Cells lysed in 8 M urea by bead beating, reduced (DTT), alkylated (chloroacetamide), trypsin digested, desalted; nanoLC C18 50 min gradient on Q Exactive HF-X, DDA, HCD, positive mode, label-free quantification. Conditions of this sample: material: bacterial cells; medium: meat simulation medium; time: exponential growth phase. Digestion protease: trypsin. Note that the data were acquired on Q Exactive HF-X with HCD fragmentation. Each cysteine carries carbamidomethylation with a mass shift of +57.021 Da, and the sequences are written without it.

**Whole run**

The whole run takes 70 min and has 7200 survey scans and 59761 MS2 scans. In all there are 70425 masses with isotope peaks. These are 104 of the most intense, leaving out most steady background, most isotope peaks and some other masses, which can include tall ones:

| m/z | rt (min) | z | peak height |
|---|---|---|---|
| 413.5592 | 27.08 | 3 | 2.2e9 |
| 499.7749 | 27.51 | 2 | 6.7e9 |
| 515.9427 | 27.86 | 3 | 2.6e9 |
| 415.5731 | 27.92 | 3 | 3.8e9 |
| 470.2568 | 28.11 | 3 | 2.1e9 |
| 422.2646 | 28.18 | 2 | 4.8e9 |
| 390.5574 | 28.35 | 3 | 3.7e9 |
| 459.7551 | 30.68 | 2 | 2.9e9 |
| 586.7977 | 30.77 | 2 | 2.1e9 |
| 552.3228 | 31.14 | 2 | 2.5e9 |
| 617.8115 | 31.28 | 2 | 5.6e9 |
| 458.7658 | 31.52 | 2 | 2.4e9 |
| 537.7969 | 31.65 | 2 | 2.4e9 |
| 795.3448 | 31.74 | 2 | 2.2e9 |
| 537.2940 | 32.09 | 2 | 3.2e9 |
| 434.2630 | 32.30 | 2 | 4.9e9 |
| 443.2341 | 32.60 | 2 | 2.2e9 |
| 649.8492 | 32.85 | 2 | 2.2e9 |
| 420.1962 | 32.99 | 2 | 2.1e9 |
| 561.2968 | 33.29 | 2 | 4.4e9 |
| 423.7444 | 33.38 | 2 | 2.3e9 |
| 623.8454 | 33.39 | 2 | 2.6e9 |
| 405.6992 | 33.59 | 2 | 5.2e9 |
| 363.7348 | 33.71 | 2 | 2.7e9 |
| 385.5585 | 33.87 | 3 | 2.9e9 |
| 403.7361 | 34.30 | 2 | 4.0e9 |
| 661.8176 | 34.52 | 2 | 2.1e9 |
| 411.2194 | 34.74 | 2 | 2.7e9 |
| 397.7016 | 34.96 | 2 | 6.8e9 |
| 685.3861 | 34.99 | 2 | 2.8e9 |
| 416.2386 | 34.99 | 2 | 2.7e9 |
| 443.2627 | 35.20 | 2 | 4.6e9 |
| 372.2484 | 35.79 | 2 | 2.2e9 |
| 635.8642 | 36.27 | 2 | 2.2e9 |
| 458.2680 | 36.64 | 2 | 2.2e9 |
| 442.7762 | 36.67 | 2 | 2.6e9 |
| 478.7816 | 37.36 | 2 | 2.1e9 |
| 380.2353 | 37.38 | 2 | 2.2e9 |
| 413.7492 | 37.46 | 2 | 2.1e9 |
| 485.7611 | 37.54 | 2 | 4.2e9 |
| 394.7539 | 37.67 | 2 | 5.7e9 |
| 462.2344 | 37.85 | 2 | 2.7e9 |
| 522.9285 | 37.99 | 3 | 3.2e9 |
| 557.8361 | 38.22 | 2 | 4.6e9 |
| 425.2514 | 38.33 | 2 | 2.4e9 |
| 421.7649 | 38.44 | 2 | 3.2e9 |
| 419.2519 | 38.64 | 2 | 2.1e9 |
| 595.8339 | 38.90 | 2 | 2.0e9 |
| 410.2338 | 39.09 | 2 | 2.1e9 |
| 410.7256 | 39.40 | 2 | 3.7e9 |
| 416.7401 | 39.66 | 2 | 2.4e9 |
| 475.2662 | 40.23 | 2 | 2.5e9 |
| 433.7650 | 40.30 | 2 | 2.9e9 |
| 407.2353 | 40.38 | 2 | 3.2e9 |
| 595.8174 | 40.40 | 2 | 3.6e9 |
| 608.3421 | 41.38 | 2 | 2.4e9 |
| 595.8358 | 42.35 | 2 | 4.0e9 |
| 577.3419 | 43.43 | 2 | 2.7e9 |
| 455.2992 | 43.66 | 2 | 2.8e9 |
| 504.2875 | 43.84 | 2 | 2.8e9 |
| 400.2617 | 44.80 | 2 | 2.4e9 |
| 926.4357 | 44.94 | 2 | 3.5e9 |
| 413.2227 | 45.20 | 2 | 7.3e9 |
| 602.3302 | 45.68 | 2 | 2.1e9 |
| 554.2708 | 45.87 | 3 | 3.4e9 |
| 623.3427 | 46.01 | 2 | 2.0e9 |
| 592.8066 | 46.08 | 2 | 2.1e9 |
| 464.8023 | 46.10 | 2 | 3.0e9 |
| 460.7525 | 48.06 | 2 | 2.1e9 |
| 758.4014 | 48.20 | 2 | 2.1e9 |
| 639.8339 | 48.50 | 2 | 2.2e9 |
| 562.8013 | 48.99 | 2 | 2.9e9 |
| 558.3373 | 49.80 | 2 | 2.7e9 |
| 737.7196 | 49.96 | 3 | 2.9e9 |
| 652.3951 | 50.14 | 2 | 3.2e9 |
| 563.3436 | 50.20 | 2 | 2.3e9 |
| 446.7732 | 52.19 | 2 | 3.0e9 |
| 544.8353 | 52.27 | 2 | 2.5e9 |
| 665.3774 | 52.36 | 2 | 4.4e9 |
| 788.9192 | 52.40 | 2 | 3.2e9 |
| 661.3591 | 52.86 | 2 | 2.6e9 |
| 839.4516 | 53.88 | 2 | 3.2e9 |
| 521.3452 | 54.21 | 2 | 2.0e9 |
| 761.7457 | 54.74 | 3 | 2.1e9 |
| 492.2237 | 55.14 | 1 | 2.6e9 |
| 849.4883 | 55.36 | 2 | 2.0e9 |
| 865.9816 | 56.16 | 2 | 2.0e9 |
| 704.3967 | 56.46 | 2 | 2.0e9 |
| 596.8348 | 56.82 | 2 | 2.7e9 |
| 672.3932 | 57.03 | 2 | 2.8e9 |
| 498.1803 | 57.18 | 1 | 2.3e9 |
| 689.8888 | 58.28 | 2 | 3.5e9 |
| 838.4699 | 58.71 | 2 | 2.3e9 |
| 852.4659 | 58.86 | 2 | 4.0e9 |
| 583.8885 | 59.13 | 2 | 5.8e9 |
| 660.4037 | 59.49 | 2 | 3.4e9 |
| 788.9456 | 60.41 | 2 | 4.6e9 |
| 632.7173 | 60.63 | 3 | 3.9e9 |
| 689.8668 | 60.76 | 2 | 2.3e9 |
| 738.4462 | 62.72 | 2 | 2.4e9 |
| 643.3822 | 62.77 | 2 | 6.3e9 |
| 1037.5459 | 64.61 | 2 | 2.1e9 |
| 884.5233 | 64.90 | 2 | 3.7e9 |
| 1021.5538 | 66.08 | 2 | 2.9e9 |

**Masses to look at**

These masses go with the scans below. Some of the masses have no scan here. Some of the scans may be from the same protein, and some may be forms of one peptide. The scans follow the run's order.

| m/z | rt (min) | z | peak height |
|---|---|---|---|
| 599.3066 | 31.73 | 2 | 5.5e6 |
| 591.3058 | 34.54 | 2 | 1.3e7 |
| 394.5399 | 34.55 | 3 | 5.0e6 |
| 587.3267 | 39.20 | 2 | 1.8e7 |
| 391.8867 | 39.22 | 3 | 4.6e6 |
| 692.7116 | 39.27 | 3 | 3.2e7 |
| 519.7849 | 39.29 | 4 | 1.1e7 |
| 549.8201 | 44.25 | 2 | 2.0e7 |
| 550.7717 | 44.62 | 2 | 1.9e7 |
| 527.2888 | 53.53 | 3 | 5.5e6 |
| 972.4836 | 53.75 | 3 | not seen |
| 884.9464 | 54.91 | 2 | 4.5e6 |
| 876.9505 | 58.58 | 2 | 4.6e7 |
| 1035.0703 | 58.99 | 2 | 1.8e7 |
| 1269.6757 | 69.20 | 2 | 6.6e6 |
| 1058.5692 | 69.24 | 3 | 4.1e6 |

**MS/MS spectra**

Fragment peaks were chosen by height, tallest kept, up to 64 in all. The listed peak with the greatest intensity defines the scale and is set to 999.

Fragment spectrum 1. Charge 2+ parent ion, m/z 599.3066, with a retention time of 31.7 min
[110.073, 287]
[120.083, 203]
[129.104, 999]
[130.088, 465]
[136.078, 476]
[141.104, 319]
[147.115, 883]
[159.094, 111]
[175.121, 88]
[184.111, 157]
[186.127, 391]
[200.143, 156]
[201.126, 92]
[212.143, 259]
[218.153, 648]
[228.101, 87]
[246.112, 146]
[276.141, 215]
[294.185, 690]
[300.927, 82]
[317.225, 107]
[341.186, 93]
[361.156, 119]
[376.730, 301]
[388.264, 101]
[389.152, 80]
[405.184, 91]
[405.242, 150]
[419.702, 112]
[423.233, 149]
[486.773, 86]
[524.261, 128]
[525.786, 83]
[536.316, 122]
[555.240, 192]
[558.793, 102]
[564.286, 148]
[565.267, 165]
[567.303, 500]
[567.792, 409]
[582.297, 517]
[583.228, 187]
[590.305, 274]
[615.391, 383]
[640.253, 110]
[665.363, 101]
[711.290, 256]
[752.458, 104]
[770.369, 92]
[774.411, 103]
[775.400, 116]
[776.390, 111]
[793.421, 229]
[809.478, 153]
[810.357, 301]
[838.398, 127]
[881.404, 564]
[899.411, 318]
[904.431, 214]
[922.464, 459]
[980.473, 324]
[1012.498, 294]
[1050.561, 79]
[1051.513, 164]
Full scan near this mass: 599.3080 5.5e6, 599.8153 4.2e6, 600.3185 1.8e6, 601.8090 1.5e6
Peak annotations:
m/z 147.115: y1
m/z 294.185: y2
m/z 423.233: y3
m/z 536.316: y4
m/z 665.363: y5
m/z 793.421: y6
m/z 922.464: y7
m/z 1050.561: y8
m/z 525.786: y8++
m/z 276.141: b2
m/z 405.184: b3
m/z 129.104: y1-H2O
m/z 130.088: y1-NH3
m/z 776.390: y6-NH3
m/z 212.143: b2-CH4SO
m/z 341.186: b3-CH4SO
m/z 567.303: parent-CH4SO++
m/z 120.083: imm. F
Suggested sequence: M[Oxidation]KEQEIEFK
Confidence: very high, 99%
Runners-up: nothing close
Source protein: CYTH domain-containing protein (CNY62_03085, A0A291KED7)

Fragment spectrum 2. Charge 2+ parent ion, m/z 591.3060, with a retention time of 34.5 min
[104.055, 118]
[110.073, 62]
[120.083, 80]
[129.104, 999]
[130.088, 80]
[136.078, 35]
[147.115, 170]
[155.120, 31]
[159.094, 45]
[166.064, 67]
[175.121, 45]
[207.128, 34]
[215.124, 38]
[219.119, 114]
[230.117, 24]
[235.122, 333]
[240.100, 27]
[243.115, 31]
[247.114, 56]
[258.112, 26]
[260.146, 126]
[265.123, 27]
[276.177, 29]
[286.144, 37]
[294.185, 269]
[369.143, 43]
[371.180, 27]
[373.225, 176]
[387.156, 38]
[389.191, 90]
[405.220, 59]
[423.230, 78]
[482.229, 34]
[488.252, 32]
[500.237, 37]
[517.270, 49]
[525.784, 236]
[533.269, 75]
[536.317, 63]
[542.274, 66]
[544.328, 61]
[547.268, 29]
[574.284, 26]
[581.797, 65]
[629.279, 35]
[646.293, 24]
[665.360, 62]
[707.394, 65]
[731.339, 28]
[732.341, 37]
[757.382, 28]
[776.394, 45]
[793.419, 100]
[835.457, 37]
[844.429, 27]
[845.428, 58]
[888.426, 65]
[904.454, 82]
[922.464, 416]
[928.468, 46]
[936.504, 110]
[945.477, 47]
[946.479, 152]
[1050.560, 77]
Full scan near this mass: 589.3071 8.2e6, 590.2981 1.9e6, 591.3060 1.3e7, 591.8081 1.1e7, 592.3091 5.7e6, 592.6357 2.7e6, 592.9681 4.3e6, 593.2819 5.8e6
Relative to scan 1, the neutral mass is about 16.00 Da lighter. Recurring here: that scan's y2, y3, y4, y5, y6, y7, y8 and y8++. Shifted by that mass: that scan's b2 to 260.146, b3 to 389.191.
Peak annotations:
m/z 147.115: y1
m/z 294.185: y2
m/z 423.230: y3
m/z 536.317: y4
m/z 665.360: y5
m/z 793.419: y6
m/z 922.464: y7
m/z 1050.560: y8
m/z 525.784: y8++
m/z 260.146: b2
m/z 389.191: b3
m/z 646.293: b5
m/z 888.426: b7
m/z 129.104: y1-H2O
m/z 130.088: y1-NH3
m/z 276.177: y2-H2O
m/z 405.220: y3-H2O
m/z 776.394: y6-NH3
m/z 904.454: y7-H2O
m/z 517.270: y8-NH3++
m/z 371.180: b3-H2O
m/z 230.117: internal-EQ-CO
m/z 240.100: internal-EQ-H2O
m/z 258.112: internal-EQ
m/z 369.143: internal-EQE-H2O
m/z 387.156: internal-EQE
m/z 104.055: imm. M
m/z 120.083: imm. F
Suggested sequence: MKEQEIEFK
Confidence: very high, 99%
Runners-up: nothing close
Source protein: CYTH domain-containing protein (CNY62_03085, A0A291KED7)

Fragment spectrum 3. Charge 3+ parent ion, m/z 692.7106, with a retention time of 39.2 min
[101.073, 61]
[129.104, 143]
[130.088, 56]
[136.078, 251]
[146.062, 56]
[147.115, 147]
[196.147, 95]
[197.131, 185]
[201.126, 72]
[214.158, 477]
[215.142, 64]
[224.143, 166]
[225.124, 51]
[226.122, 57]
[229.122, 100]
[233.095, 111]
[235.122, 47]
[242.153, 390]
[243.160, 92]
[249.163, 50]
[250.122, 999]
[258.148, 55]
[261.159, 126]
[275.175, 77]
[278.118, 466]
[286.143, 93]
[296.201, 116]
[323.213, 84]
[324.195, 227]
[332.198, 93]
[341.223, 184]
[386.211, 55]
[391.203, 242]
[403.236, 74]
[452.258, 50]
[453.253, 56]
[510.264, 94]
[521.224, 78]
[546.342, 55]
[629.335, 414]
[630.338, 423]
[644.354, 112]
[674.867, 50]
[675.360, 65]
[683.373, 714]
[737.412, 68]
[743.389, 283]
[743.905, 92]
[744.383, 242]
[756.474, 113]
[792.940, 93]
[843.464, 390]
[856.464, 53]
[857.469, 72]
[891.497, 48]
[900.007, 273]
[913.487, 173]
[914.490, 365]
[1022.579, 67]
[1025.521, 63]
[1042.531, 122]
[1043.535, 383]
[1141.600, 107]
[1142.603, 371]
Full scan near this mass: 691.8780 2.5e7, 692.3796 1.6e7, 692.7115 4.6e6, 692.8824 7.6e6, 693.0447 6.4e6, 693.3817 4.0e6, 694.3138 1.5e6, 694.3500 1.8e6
Peak annotations:
m/z 147.115: y1
m/z 261.159: y2
m/z 332.198: y3
m/z 756.474: y7
m/z 1022.579: y9
m/z 644.354: y11++
m/z 792.940: y14++
m/z 843.464: y15++
m/z 900.007: y16++
m/z 278.118: b2
m/z 391.203: b3
m/z 129.104: y1-H2O
m/z 130.088: y1-NH3
m/z 891.497: y16-NH3++
m/z 250.122: a2
m/z 101.073: imm. Q
m/z 136.078: imm. Y
Suggested sequence: NYITVTPHQHEPITLANK
Confidence: very high, 99%
Runners-up: nothing close
Source protein: Linear amide C-N hydrolase (CNY62_12745, A0A1D2LKP9)
Likely interfering peptide: QLVEGLNPEQQK, 2+, precursor 691.88. Ions: b2 242.153, y2 275.175, b3 341.223, y3 403.236, y5 629.335, y7 856.464, y8 913.487, y9 1042.531, y10 1141.600

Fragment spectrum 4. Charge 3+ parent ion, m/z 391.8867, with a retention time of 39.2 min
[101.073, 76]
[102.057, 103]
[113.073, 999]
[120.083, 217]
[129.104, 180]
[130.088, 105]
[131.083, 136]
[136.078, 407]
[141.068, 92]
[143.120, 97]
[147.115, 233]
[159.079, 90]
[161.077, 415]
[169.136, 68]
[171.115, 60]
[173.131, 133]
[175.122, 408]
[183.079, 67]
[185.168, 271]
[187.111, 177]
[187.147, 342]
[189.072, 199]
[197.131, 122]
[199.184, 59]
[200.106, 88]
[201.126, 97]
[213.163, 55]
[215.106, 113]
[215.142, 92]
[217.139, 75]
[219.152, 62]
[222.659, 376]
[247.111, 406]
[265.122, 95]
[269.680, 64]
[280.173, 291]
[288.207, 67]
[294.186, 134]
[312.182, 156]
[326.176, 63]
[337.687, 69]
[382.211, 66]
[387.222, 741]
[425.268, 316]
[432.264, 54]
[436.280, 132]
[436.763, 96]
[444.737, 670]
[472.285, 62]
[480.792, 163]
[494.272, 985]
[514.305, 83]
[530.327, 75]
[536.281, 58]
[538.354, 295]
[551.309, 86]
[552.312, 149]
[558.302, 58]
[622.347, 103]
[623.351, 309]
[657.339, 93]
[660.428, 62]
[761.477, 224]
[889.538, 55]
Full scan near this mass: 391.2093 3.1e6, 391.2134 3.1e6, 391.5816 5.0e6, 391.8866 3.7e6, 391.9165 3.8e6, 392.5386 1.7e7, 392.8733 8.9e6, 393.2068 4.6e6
Peak annotations:
m/z 175.122: y1
m/z 312.182: y2
m/z 425.268: y3
m/z 538.354: y4
m/z 269.680: y4++
m/z 432.264: y7-H2O++
m/z 102.057: a1
m/z 265.122: a2
m/z 136.078: imm. Y
Suggested sequence: EYETIIIHR
Confidence: high, 95%
Runners-up: nothing close
Source protein: Bifunctional oligoribonuclease/PAP phosphatase NrnA (CNY62_08760, A0A1D2K8M1)

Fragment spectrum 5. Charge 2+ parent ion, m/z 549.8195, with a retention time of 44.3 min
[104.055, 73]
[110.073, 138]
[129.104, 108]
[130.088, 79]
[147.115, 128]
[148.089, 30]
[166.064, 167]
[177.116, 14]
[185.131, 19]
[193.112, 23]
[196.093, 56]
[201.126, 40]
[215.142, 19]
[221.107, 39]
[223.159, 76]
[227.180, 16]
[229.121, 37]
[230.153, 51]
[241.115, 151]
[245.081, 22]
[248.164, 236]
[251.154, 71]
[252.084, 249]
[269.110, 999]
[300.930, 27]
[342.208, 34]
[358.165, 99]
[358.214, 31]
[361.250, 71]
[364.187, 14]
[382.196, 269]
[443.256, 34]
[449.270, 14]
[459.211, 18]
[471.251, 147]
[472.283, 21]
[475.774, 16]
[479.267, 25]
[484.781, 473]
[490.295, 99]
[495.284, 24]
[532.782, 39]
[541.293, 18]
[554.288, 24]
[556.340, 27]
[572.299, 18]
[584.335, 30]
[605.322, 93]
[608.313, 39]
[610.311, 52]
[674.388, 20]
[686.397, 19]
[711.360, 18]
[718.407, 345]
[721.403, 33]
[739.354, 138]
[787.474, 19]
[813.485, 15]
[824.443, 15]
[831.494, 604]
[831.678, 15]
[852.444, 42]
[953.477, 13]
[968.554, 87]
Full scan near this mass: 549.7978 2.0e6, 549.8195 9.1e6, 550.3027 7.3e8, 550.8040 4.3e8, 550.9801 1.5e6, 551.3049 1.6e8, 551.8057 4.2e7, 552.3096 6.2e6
Peak annotations:
m/z 147.115: y1
m/z 358.214: y3
m/z 686.397: y7
m/z 229.121: b2
m/z 342.208: b3
m/z 129.104: y1-H2O
m/z 130.088: y1-NH3
m/z 201.126: a2
Suggested sequence: DILAGASLPNK
Confidence: high, 90%
Runners-up: nothing close
Source protein: CYTH domain-containing protein (CNY62_03085, A0A291KED7)
Likely interfering peptide: MHILDEITK, 2+, precursor 550.30. Ions: y2 248.164, b2 269.110, y3 361.250, b3 382.196, y4 490.295, b4 495.284, y5 605.322, b5 610.311, y6 718.407, b6 739.354, y7 831.494, b7 852.444, y8 968.554

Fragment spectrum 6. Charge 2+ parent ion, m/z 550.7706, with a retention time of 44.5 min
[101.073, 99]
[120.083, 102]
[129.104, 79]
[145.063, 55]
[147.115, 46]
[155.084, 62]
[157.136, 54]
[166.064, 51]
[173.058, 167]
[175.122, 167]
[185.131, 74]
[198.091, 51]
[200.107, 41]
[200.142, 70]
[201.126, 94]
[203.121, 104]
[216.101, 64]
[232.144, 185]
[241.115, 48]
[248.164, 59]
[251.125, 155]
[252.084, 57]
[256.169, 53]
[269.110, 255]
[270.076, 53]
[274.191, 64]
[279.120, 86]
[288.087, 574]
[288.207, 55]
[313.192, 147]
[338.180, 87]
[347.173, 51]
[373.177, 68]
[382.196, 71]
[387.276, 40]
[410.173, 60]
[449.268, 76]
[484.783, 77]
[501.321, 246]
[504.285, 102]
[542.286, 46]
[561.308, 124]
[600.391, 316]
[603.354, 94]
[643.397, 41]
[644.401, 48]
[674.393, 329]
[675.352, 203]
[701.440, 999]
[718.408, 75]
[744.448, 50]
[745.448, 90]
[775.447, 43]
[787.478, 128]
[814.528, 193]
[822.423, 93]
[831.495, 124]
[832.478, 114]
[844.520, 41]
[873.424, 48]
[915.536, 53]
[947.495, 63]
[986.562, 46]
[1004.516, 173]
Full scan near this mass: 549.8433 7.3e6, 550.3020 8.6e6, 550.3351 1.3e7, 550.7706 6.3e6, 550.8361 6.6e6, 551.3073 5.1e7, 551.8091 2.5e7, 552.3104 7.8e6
Peak annotations:
m/z 175.122: y1
m/z 675.352: y6
m/z 338.180: y6++
m/z 822.423: y7
m/z 279.120: b2
m/z 251.125: a2
m/z 120.083: imm. F
Suggested sequence: FMFPNTTSR
Confidence: low, 50%
Runners-up: nothing close
Source protein: Bifunctional oligoribonuclease/PAP phosphatase NrnA (CNY62_08760, A0A1D2K8M1), if the peptide is right
Likely interfering peptide: IAQIAVSELR, 2+, precursor 550.33. Ions: b2 185.131, y2 288.207, b3 313.192, y4 504.285, y5 603.354, y6 674.393, y7 787.478, y8 915.536

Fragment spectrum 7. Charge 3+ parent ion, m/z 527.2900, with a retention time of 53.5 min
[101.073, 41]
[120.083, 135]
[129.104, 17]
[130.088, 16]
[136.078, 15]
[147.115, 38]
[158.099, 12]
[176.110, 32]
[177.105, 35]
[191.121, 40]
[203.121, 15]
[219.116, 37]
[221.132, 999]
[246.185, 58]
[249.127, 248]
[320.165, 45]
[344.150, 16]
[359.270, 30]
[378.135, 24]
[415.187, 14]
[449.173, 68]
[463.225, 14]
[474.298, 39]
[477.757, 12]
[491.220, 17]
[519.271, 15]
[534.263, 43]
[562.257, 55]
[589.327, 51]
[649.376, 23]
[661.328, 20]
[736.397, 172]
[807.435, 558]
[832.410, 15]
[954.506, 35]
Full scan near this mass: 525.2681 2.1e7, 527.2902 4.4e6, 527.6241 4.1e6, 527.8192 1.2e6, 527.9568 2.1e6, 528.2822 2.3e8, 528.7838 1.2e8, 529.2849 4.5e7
Peak annotations:
m/z 147.115: y1
m/z 649.376: y5
m/z 832.410: b7
m/z 130.088: y1-NH3
m/z 120.083: imm. F
m/z 136.078: imm. Y
Suggested sequence: VLHFN[Deamidated]GYVLQNFK
Confidence: very low, 35%
Runners-up: nothing close
Source protein: Bifunctional oligoribonuclease/PAP phosphatase NrnA (CNY62_08760, A0A1D2K8M1), if the peptide is right

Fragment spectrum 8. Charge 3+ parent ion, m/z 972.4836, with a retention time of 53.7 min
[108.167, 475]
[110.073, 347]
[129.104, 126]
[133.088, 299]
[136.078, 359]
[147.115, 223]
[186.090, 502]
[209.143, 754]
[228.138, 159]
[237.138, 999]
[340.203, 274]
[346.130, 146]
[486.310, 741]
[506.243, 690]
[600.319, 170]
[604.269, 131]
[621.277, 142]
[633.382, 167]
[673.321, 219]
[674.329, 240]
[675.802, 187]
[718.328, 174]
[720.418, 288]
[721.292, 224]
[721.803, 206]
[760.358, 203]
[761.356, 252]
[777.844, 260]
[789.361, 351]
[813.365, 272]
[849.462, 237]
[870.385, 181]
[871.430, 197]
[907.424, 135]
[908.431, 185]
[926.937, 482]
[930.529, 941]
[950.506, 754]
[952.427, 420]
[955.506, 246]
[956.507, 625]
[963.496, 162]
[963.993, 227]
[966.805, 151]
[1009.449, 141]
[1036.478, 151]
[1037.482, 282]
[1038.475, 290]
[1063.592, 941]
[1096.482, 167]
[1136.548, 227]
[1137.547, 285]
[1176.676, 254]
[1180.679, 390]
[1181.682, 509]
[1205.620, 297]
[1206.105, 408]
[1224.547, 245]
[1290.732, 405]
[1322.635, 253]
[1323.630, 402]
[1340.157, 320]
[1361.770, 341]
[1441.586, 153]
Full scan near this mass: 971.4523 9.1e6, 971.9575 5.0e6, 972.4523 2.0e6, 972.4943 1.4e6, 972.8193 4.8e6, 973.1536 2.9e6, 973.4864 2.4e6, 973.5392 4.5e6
Peak annotations:
m/z 147.115: y1
m/z 486.310: y4
m/z 633.382: y5
m/z 720.418: y6
m/z 849.462: y7
m/z 950.506: y8
m/z 1063.592: y9
m/z 1176.676: y10
m/z 1290.732: y11
m/z 1361.770: y12
m/z 1340.157: y25++
m/z 237.138: b2
m/z 506.243: b5
m/z 718.328: b7
m/z 789.361: b8
m/z 952.427: b9
m/z 1009.449: b10
m/z 1096.482: b11
m/z 1224.547: b12
m/z 1441.586: b14
m/z 777.844: b15++
m/z 813.365: b16++
m/z 870.385: b17++
m/z 926.937: b18++
m/z 129.104: y1-H2O
m/z 604.269: b12-NH3++
m/z 209.143: a2
m/z 966.805: parent-NH3+++
m/z 228.138: internal-NI
m/z 340.203: internal-PNK
m/z 110.073: imm. H
m/z 136.078: imm. Y
Suggested sequence: HVGPDPDAYGSQCGLANIITESFPNKK
Confidence: very high, 99%
Runners-up: nothing close
Source protein: Bifunctional oligoribonuclease/PAP phosphatase NrnA (CNY62_08760, A0A1D2K8M1)
Likely interfering peptide: GQYGDVWVEFSPNEEGK, 2+, precursor 970.94. Ions: b2 186.090, y6 673.321, y7 760.358, y8 907.424, y9 1036.478

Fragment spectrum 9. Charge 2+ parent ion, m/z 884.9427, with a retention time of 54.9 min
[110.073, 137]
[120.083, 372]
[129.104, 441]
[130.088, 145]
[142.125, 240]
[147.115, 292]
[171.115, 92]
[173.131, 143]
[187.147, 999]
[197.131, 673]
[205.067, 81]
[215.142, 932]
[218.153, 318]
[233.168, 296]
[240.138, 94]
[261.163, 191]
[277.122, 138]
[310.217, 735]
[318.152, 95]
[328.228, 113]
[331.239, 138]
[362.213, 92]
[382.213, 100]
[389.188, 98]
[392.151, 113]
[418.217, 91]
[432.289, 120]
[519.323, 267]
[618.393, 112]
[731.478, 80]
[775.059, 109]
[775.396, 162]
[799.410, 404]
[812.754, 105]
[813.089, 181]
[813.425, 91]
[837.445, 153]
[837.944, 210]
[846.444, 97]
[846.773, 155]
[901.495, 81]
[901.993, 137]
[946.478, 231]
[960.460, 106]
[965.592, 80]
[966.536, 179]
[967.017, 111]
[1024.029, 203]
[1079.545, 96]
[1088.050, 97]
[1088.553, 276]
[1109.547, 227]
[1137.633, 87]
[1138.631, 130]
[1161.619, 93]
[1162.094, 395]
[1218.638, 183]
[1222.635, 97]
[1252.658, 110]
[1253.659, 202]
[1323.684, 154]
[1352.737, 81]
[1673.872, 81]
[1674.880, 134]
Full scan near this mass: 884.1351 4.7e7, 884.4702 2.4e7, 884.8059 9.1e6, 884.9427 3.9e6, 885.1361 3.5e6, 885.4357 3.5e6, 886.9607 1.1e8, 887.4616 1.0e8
Peak annotations:
m/z 147.115: y1
m/z 799.410: y7
m/z 946.478: y8
m/z 1109.547: y9
m/z 1222.635: y10
m/z 1323.684: y11
m/z 171.115: b2
m/z 318.152: b3
m/z 129.104: y1-H2O
m/z 130.088: y1-NH3
m/z 382.213: b5-CH4SO
m/z 120.083: imm. F
Suggested sequence: GLM[Oxidation]GATLYFPGYATYK
Confidence: high, 90%
Runners-up: nothing close
Source protein: Linear amide C-N hydrolase (CNY62_12745, A0A1D2LKP9)
Likely interfering peptide: ITLFEDEKPSHVDGDSFLVSTLAK, 3+, precursor 883.47. Ions: b2 215.142, y2 218.153, b3 328.228, y3 331.239, y4 432.289, y5 519.323, y6 618.393, y7 731.478, y11 1137.633, y12 1252.658

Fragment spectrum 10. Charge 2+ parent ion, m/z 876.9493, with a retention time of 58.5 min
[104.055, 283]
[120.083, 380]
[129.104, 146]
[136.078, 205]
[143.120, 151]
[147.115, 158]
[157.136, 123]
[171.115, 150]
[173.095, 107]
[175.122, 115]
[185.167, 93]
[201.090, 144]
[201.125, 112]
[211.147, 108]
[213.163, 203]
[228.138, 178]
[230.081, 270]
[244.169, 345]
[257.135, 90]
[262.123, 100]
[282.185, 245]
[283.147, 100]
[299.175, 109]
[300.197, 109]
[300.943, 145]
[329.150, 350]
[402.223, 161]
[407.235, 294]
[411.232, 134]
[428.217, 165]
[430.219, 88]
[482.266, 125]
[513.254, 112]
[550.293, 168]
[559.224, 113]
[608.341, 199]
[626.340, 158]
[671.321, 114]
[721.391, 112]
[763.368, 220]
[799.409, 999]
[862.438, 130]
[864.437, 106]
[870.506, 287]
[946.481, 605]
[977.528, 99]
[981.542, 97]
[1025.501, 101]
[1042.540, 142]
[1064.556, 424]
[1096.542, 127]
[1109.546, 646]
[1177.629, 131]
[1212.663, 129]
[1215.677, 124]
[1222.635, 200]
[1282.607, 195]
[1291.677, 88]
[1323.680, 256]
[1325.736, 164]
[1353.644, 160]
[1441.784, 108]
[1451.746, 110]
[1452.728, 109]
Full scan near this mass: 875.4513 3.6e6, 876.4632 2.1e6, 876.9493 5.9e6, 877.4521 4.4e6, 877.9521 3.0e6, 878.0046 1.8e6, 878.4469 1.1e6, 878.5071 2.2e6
Relative to scan 9, the neutral mass is about 15.99 Da lighter. Shared peaks include scan 9's b2, y1, y7, y8, y9, y10 and y11.
Peak annotations:
m/z 147.115: y1
m/z 411.232: y3
m/z 482.266: y4
m/z 799.409: y7
m/z 946.481: y8
m/z 1109.546: y9
m/z 1222.635: y10
m/z 1323.680: y11
m/z 1451.746: y13
m/z 171.115: b2
m/z 430.219: b5
m/z 129.104: y1-H2O
m/z 513.254: b6-H2O
m/z 626.340: b7-H2O
m/z 143.120: a2
m/z 402.223: a5
m/z 104.055: imm. M
m/z 120.083: imm. F
m/z 136.078: imm. Y
Suggested sequence: GLMGATLYFPGYATYK
Confidence: very high, 99%
Runners-up: nothing close
Source protein: Linear amide C-N hydrolase (CNY62_12745, A0A1D2LKP9)

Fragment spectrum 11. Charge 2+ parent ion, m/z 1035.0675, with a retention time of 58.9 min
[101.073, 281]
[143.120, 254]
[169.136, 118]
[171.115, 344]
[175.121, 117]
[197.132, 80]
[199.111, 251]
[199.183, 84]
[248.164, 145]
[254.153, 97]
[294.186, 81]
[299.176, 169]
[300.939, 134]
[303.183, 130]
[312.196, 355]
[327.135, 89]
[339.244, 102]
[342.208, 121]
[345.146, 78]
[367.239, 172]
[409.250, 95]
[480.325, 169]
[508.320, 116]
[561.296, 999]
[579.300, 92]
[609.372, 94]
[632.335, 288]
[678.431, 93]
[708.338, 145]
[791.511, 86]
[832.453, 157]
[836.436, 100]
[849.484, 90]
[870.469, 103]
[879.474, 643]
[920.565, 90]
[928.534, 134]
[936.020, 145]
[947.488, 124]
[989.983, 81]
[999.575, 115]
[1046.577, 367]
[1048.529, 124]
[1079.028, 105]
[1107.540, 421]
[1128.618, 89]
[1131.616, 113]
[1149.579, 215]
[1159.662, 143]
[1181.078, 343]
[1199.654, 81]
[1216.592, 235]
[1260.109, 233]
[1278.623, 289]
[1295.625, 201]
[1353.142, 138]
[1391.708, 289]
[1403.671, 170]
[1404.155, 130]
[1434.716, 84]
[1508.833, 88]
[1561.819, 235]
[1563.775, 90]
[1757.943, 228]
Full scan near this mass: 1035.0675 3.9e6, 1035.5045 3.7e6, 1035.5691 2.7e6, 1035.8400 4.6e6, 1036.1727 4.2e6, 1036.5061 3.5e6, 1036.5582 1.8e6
Peak annotations:
m/z 248.164: y2
m/z 561.296: y5
m/z 632.335: y6
m/z 832.453: y8
m/z 947.488: y9
m/z 1048.529: y10
m/z 1149.579: y11
m/z 1278.623: y12
m/z 1391.708: y13
m/z 1561.819: y15
m/z 1757.943: y17
m/z 879.474: y17++
m/z 936.020: y18++
m/z 199.111: b2
m/z 312.196: b3
m/z 409.250: b4
m/z 508.320: b5
m/z 678.431: b7
m/z 791.511: b8
m/z 920.565: b9
m/z 1508.833: b15
m/z 870.469: y17-H2O++
m/z 294.186: b3-H2O
m/z 171.115: a2
m/z 480.325: a5
m/z 169.136: internal-PV-CO
m/z 197.132: internal-PV
m/z 254.153: internal-PVG
m/z 367.239: internal-LPVG
m/z 609.372: internal-PVGLLE
Suggested sequence: TPLPVGLLETTDSLAPSETK
Confidence: very high, 99%
Runners-up: nothing close
Source protein: CYTH domain-containing protein (CNY62_03085, A0A291KED7)
Likely interfering peptide: GLQTDASAFGSTYELECDLPLKEFEQR, 3+, precursor 1035.51. Ions: y1 175.121, b3 299.176, y2 303.183, y4 579.300, y5 708.338, y6 836.436, y8 1046.577, y9 1159.662, y11 1434.716, y12 1563.775

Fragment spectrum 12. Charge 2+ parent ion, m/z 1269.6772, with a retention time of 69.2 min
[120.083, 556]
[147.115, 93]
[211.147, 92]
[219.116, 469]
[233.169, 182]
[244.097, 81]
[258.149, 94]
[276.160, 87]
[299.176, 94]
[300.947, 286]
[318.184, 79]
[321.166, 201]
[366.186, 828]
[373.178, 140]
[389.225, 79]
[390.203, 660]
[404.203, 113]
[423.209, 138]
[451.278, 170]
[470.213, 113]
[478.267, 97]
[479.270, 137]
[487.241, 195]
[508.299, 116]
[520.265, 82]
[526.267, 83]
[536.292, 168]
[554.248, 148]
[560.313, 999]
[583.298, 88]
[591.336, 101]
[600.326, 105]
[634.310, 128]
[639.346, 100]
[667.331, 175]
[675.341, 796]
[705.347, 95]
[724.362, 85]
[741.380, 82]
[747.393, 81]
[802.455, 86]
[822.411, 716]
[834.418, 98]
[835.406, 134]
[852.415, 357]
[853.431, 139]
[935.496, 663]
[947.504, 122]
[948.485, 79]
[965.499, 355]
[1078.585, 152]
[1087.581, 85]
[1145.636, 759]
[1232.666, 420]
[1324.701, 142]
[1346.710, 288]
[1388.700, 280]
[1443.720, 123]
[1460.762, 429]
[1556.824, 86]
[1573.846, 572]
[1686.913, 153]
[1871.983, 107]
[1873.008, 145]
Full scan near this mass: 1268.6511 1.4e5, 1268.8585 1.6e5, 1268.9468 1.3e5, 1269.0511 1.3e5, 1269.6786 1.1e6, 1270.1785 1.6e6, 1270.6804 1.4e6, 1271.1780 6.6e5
Peak annotations:
m/z 147.115: y1
m/z 276.160: y2
m/z 390.203: y3
m/z 560.313: y5
m/z 675.341: y6
m/z 822.411: y7
m/z 935.496: y8
m/z 1145.636: y10
m/z 1232.666: y11
m/z 1346.710: y12
m/z 1460.762: y13
m/z 1573.846: y14
m/z 1686.913: y15
m/z 1871.983: y17
m/z 219.116: b2
m/z 366.186: b3
m/z 479.270: b4
m/z 536.292: b5
m/z 667.331: b6
m/z 724.362: b7
m/z 852.415: b8
m/z 965.499: b9
m/z 1078.585: b10
m/z 258.149: y2-H2O
m/z 373.178: y3-NH3
m/z 1443.720: y13-NH3
m/z 1556.824: y14-NH3
m/z 834.418: b8-H2O
m/z 835.406: b8-NH3
m/z 947.504: b9-H2O
m/z 948.485: b9-NH3
m/z 451.278: a4
m/z 508.299: a5
m/z 211.147: internal-PI
m/z 244.097: internal-NE
m/z 299.176: internal-GQI
m/z 318.184: internal-FIG
m/z 389.225: internal-AFIG
m/z 120.083: imm. F
Suggested sequence: FAFIGMGQILNNSPILFDGINEK
Confidence: very high, 99%
Runners-up: nothing close
Source protein: Linear amide C-N hydrolase (CNY62_12745, A0A1D2LKP9)

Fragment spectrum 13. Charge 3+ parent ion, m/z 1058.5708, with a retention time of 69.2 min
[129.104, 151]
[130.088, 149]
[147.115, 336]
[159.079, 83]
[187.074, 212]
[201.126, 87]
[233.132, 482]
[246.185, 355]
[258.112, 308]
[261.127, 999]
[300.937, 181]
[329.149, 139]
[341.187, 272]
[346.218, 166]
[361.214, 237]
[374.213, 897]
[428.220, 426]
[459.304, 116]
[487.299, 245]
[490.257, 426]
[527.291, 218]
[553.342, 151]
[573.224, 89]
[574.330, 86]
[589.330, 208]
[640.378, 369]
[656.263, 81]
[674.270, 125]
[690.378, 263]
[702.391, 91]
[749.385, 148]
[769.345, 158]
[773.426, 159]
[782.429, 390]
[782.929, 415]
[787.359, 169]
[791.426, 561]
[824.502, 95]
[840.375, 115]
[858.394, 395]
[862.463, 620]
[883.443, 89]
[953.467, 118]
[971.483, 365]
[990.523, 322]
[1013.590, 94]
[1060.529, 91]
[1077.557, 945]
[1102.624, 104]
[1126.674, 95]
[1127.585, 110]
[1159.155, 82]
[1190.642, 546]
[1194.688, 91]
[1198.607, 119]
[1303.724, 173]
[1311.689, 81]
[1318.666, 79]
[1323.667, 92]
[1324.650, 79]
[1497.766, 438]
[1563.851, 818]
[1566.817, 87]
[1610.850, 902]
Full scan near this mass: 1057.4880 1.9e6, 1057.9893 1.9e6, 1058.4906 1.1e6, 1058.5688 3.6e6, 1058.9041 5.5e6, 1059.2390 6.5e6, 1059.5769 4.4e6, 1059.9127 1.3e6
Peak annotations:
m/z 147.115: y1
m/z 246.185: y2
m/z 361.214: y3
m/z 490.257: y4
m/z 589.330: y5
m/z 690.378: y6
m/z 791.426: y7
m/z 862.463: y8
m/z 990.523: y9
m/z 1077.557: y10
m/z 1190.642: y11
m/z 1303.724: y12
m/z 1563.851: y14
m/z 782.429: y14++
m/z 187.074: b2
m/z 258.112: b3
m/z 329.149: b4
m/z 573.224: b6
m/z 674.270: b7
m/z 787.359: b8
m/z 858.394: b9
m/z 971.483: b10
m/z 1497.766: b15
m/z 749.385: b15++
m/z 1610.850: b16
m/z 129.104: y1-H2O
m/z 130.088: y1-NH3
m/z 1060.529: y10-NH3
m/z 773.426: y14-H2O++
m/z 656.263: b7-H2O
m/z 769.345: b8-H2O
m/z 953.467: b10-H2O
m/z 159.079: a2
m/z 201.126: internal-IS
m/z 233.132: internal-PY-CO
m/z 261.127: internal-PY
m/z 341.187: internal-PDK
m/z 374.213: internal-IPY
m/z 428.220: internal-SPDK
m/z 487.299: internal-IPYI
m/z 553.342: internal-PDKVI
m/z 574.330: internal-PYILS
m/z 702.391: internal-PYILSQ
m/z 782.929: y14++ isotope
Suggested sequence: DAAADETLAISPDKVIPYILSQATTVEDVK
Confidence: very high, 99%
Runners-up: nothing close
Source protein: Linear amide C-N hydrolase (CNY62_12745, A0A1D2LKP9)

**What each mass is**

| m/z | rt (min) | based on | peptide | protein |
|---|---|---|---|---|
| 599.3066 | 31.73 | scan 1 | M[Oxidation]KEQEIEFK | CYTH domain-containing protein (A0A291KED7) |
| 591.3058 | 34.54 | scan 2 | MKEQEIEFK | CYTH domain-containing protein (A0A291KED7) |
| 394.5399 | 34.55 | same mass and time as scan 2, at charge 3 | MKEQEIEFK | CYTH domain-containing protein (A0A291KED7) |
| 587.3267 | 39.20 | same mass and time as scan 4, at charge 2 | EYETIIIHR | Bifunctional oligoribonuclease/PAP phosphatase NrnA (A0A1D2K8M1) |
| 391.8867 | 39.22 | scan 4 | EYETIIIHR | Bifunctional oligoribonuclease/PAP phosphatase NrnA (A0A1D2K8M1) |
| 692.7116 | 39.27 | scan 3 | NYITVTPHQHEPITLANK | Linear amide C-N hydrolase (A0A1D2LKP9) |
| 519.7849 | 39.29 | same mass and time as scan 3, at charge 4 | NYITVTPHQHEPITLANK | Linear amide C-N hydrolase (A0A1D2LKP9) |
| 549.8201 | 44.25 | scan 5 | DILAGASLPNK | CYTH domain-containing protein (A0A291KED7) |
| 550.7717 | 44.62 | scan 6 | FMFPNTTSR (uncertain) | Bifunctional oligoribonuclease/PAP phosphatase NrnA (A0A1D2K8M1), if the peptide is right |
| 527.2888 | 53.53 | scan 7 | VLHFN[Deamidated]GYVLQNFK (only a guess) | Bifunctional oligoribonuclease/PAP phosphatase NrnA (A0A1D2K8M1), if the peptide is right |
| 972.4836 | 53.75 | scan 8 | HVGPDPDAYGSQCGLANIITESFPNKK | Bifunctional oligoribonuclease/PAP phosphatase NrnA (A0A1D2K8M1) |
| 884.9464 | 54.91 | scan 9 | GLM[Oxidation]GATLYFPGYATYK | Linear amide C-N hydrolase (A0A1D2LKP9) |
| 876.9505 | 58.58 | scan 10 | GLMGATLYFPGYATYK | Linear amide C-N hydrolase (A0A1D2LKP9) |
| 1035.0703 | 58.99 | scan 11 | TPLPVGLLETTDSLAPSETK | CYTH domain-containing protein (A0A291KED7) |
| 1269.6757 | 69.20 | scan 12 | FAFIGMGQILNNSPILFDGINEK | Linear amide C-N hydrolase (A0A1D2LKP9) |
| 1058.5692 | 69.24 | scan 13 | DAAADETLAISPDKVIPYILSQATTVEDVK | Linear amide C-N hydrolase (A0A1D2LKP9) |

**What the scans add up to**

- Scans 1, 2, 5 and 11: 3 peptides of CYTH domain-containing protein (CNY62_03085, A0A291KED7). These scans cover residues 1-9 and 69-99 of its 193 residues.
- Scans 3, 9, 10, 12 and 13: 4 peptides of Linear amide C-N hydrolase (CNY62_12745, A0A1D2LKP9). These scans cover residues 55-123 and 192-209 of its 333 residues.
- Scans 4 and 8: 2 peptides of Bifunctional oligoribonuclease/PAP phosphatase NrnA (CNY62_08760, A0A1D2K8M1). These scans cover residues 11-46 of its 309 residues. Scans 6 and 7 may belong here too.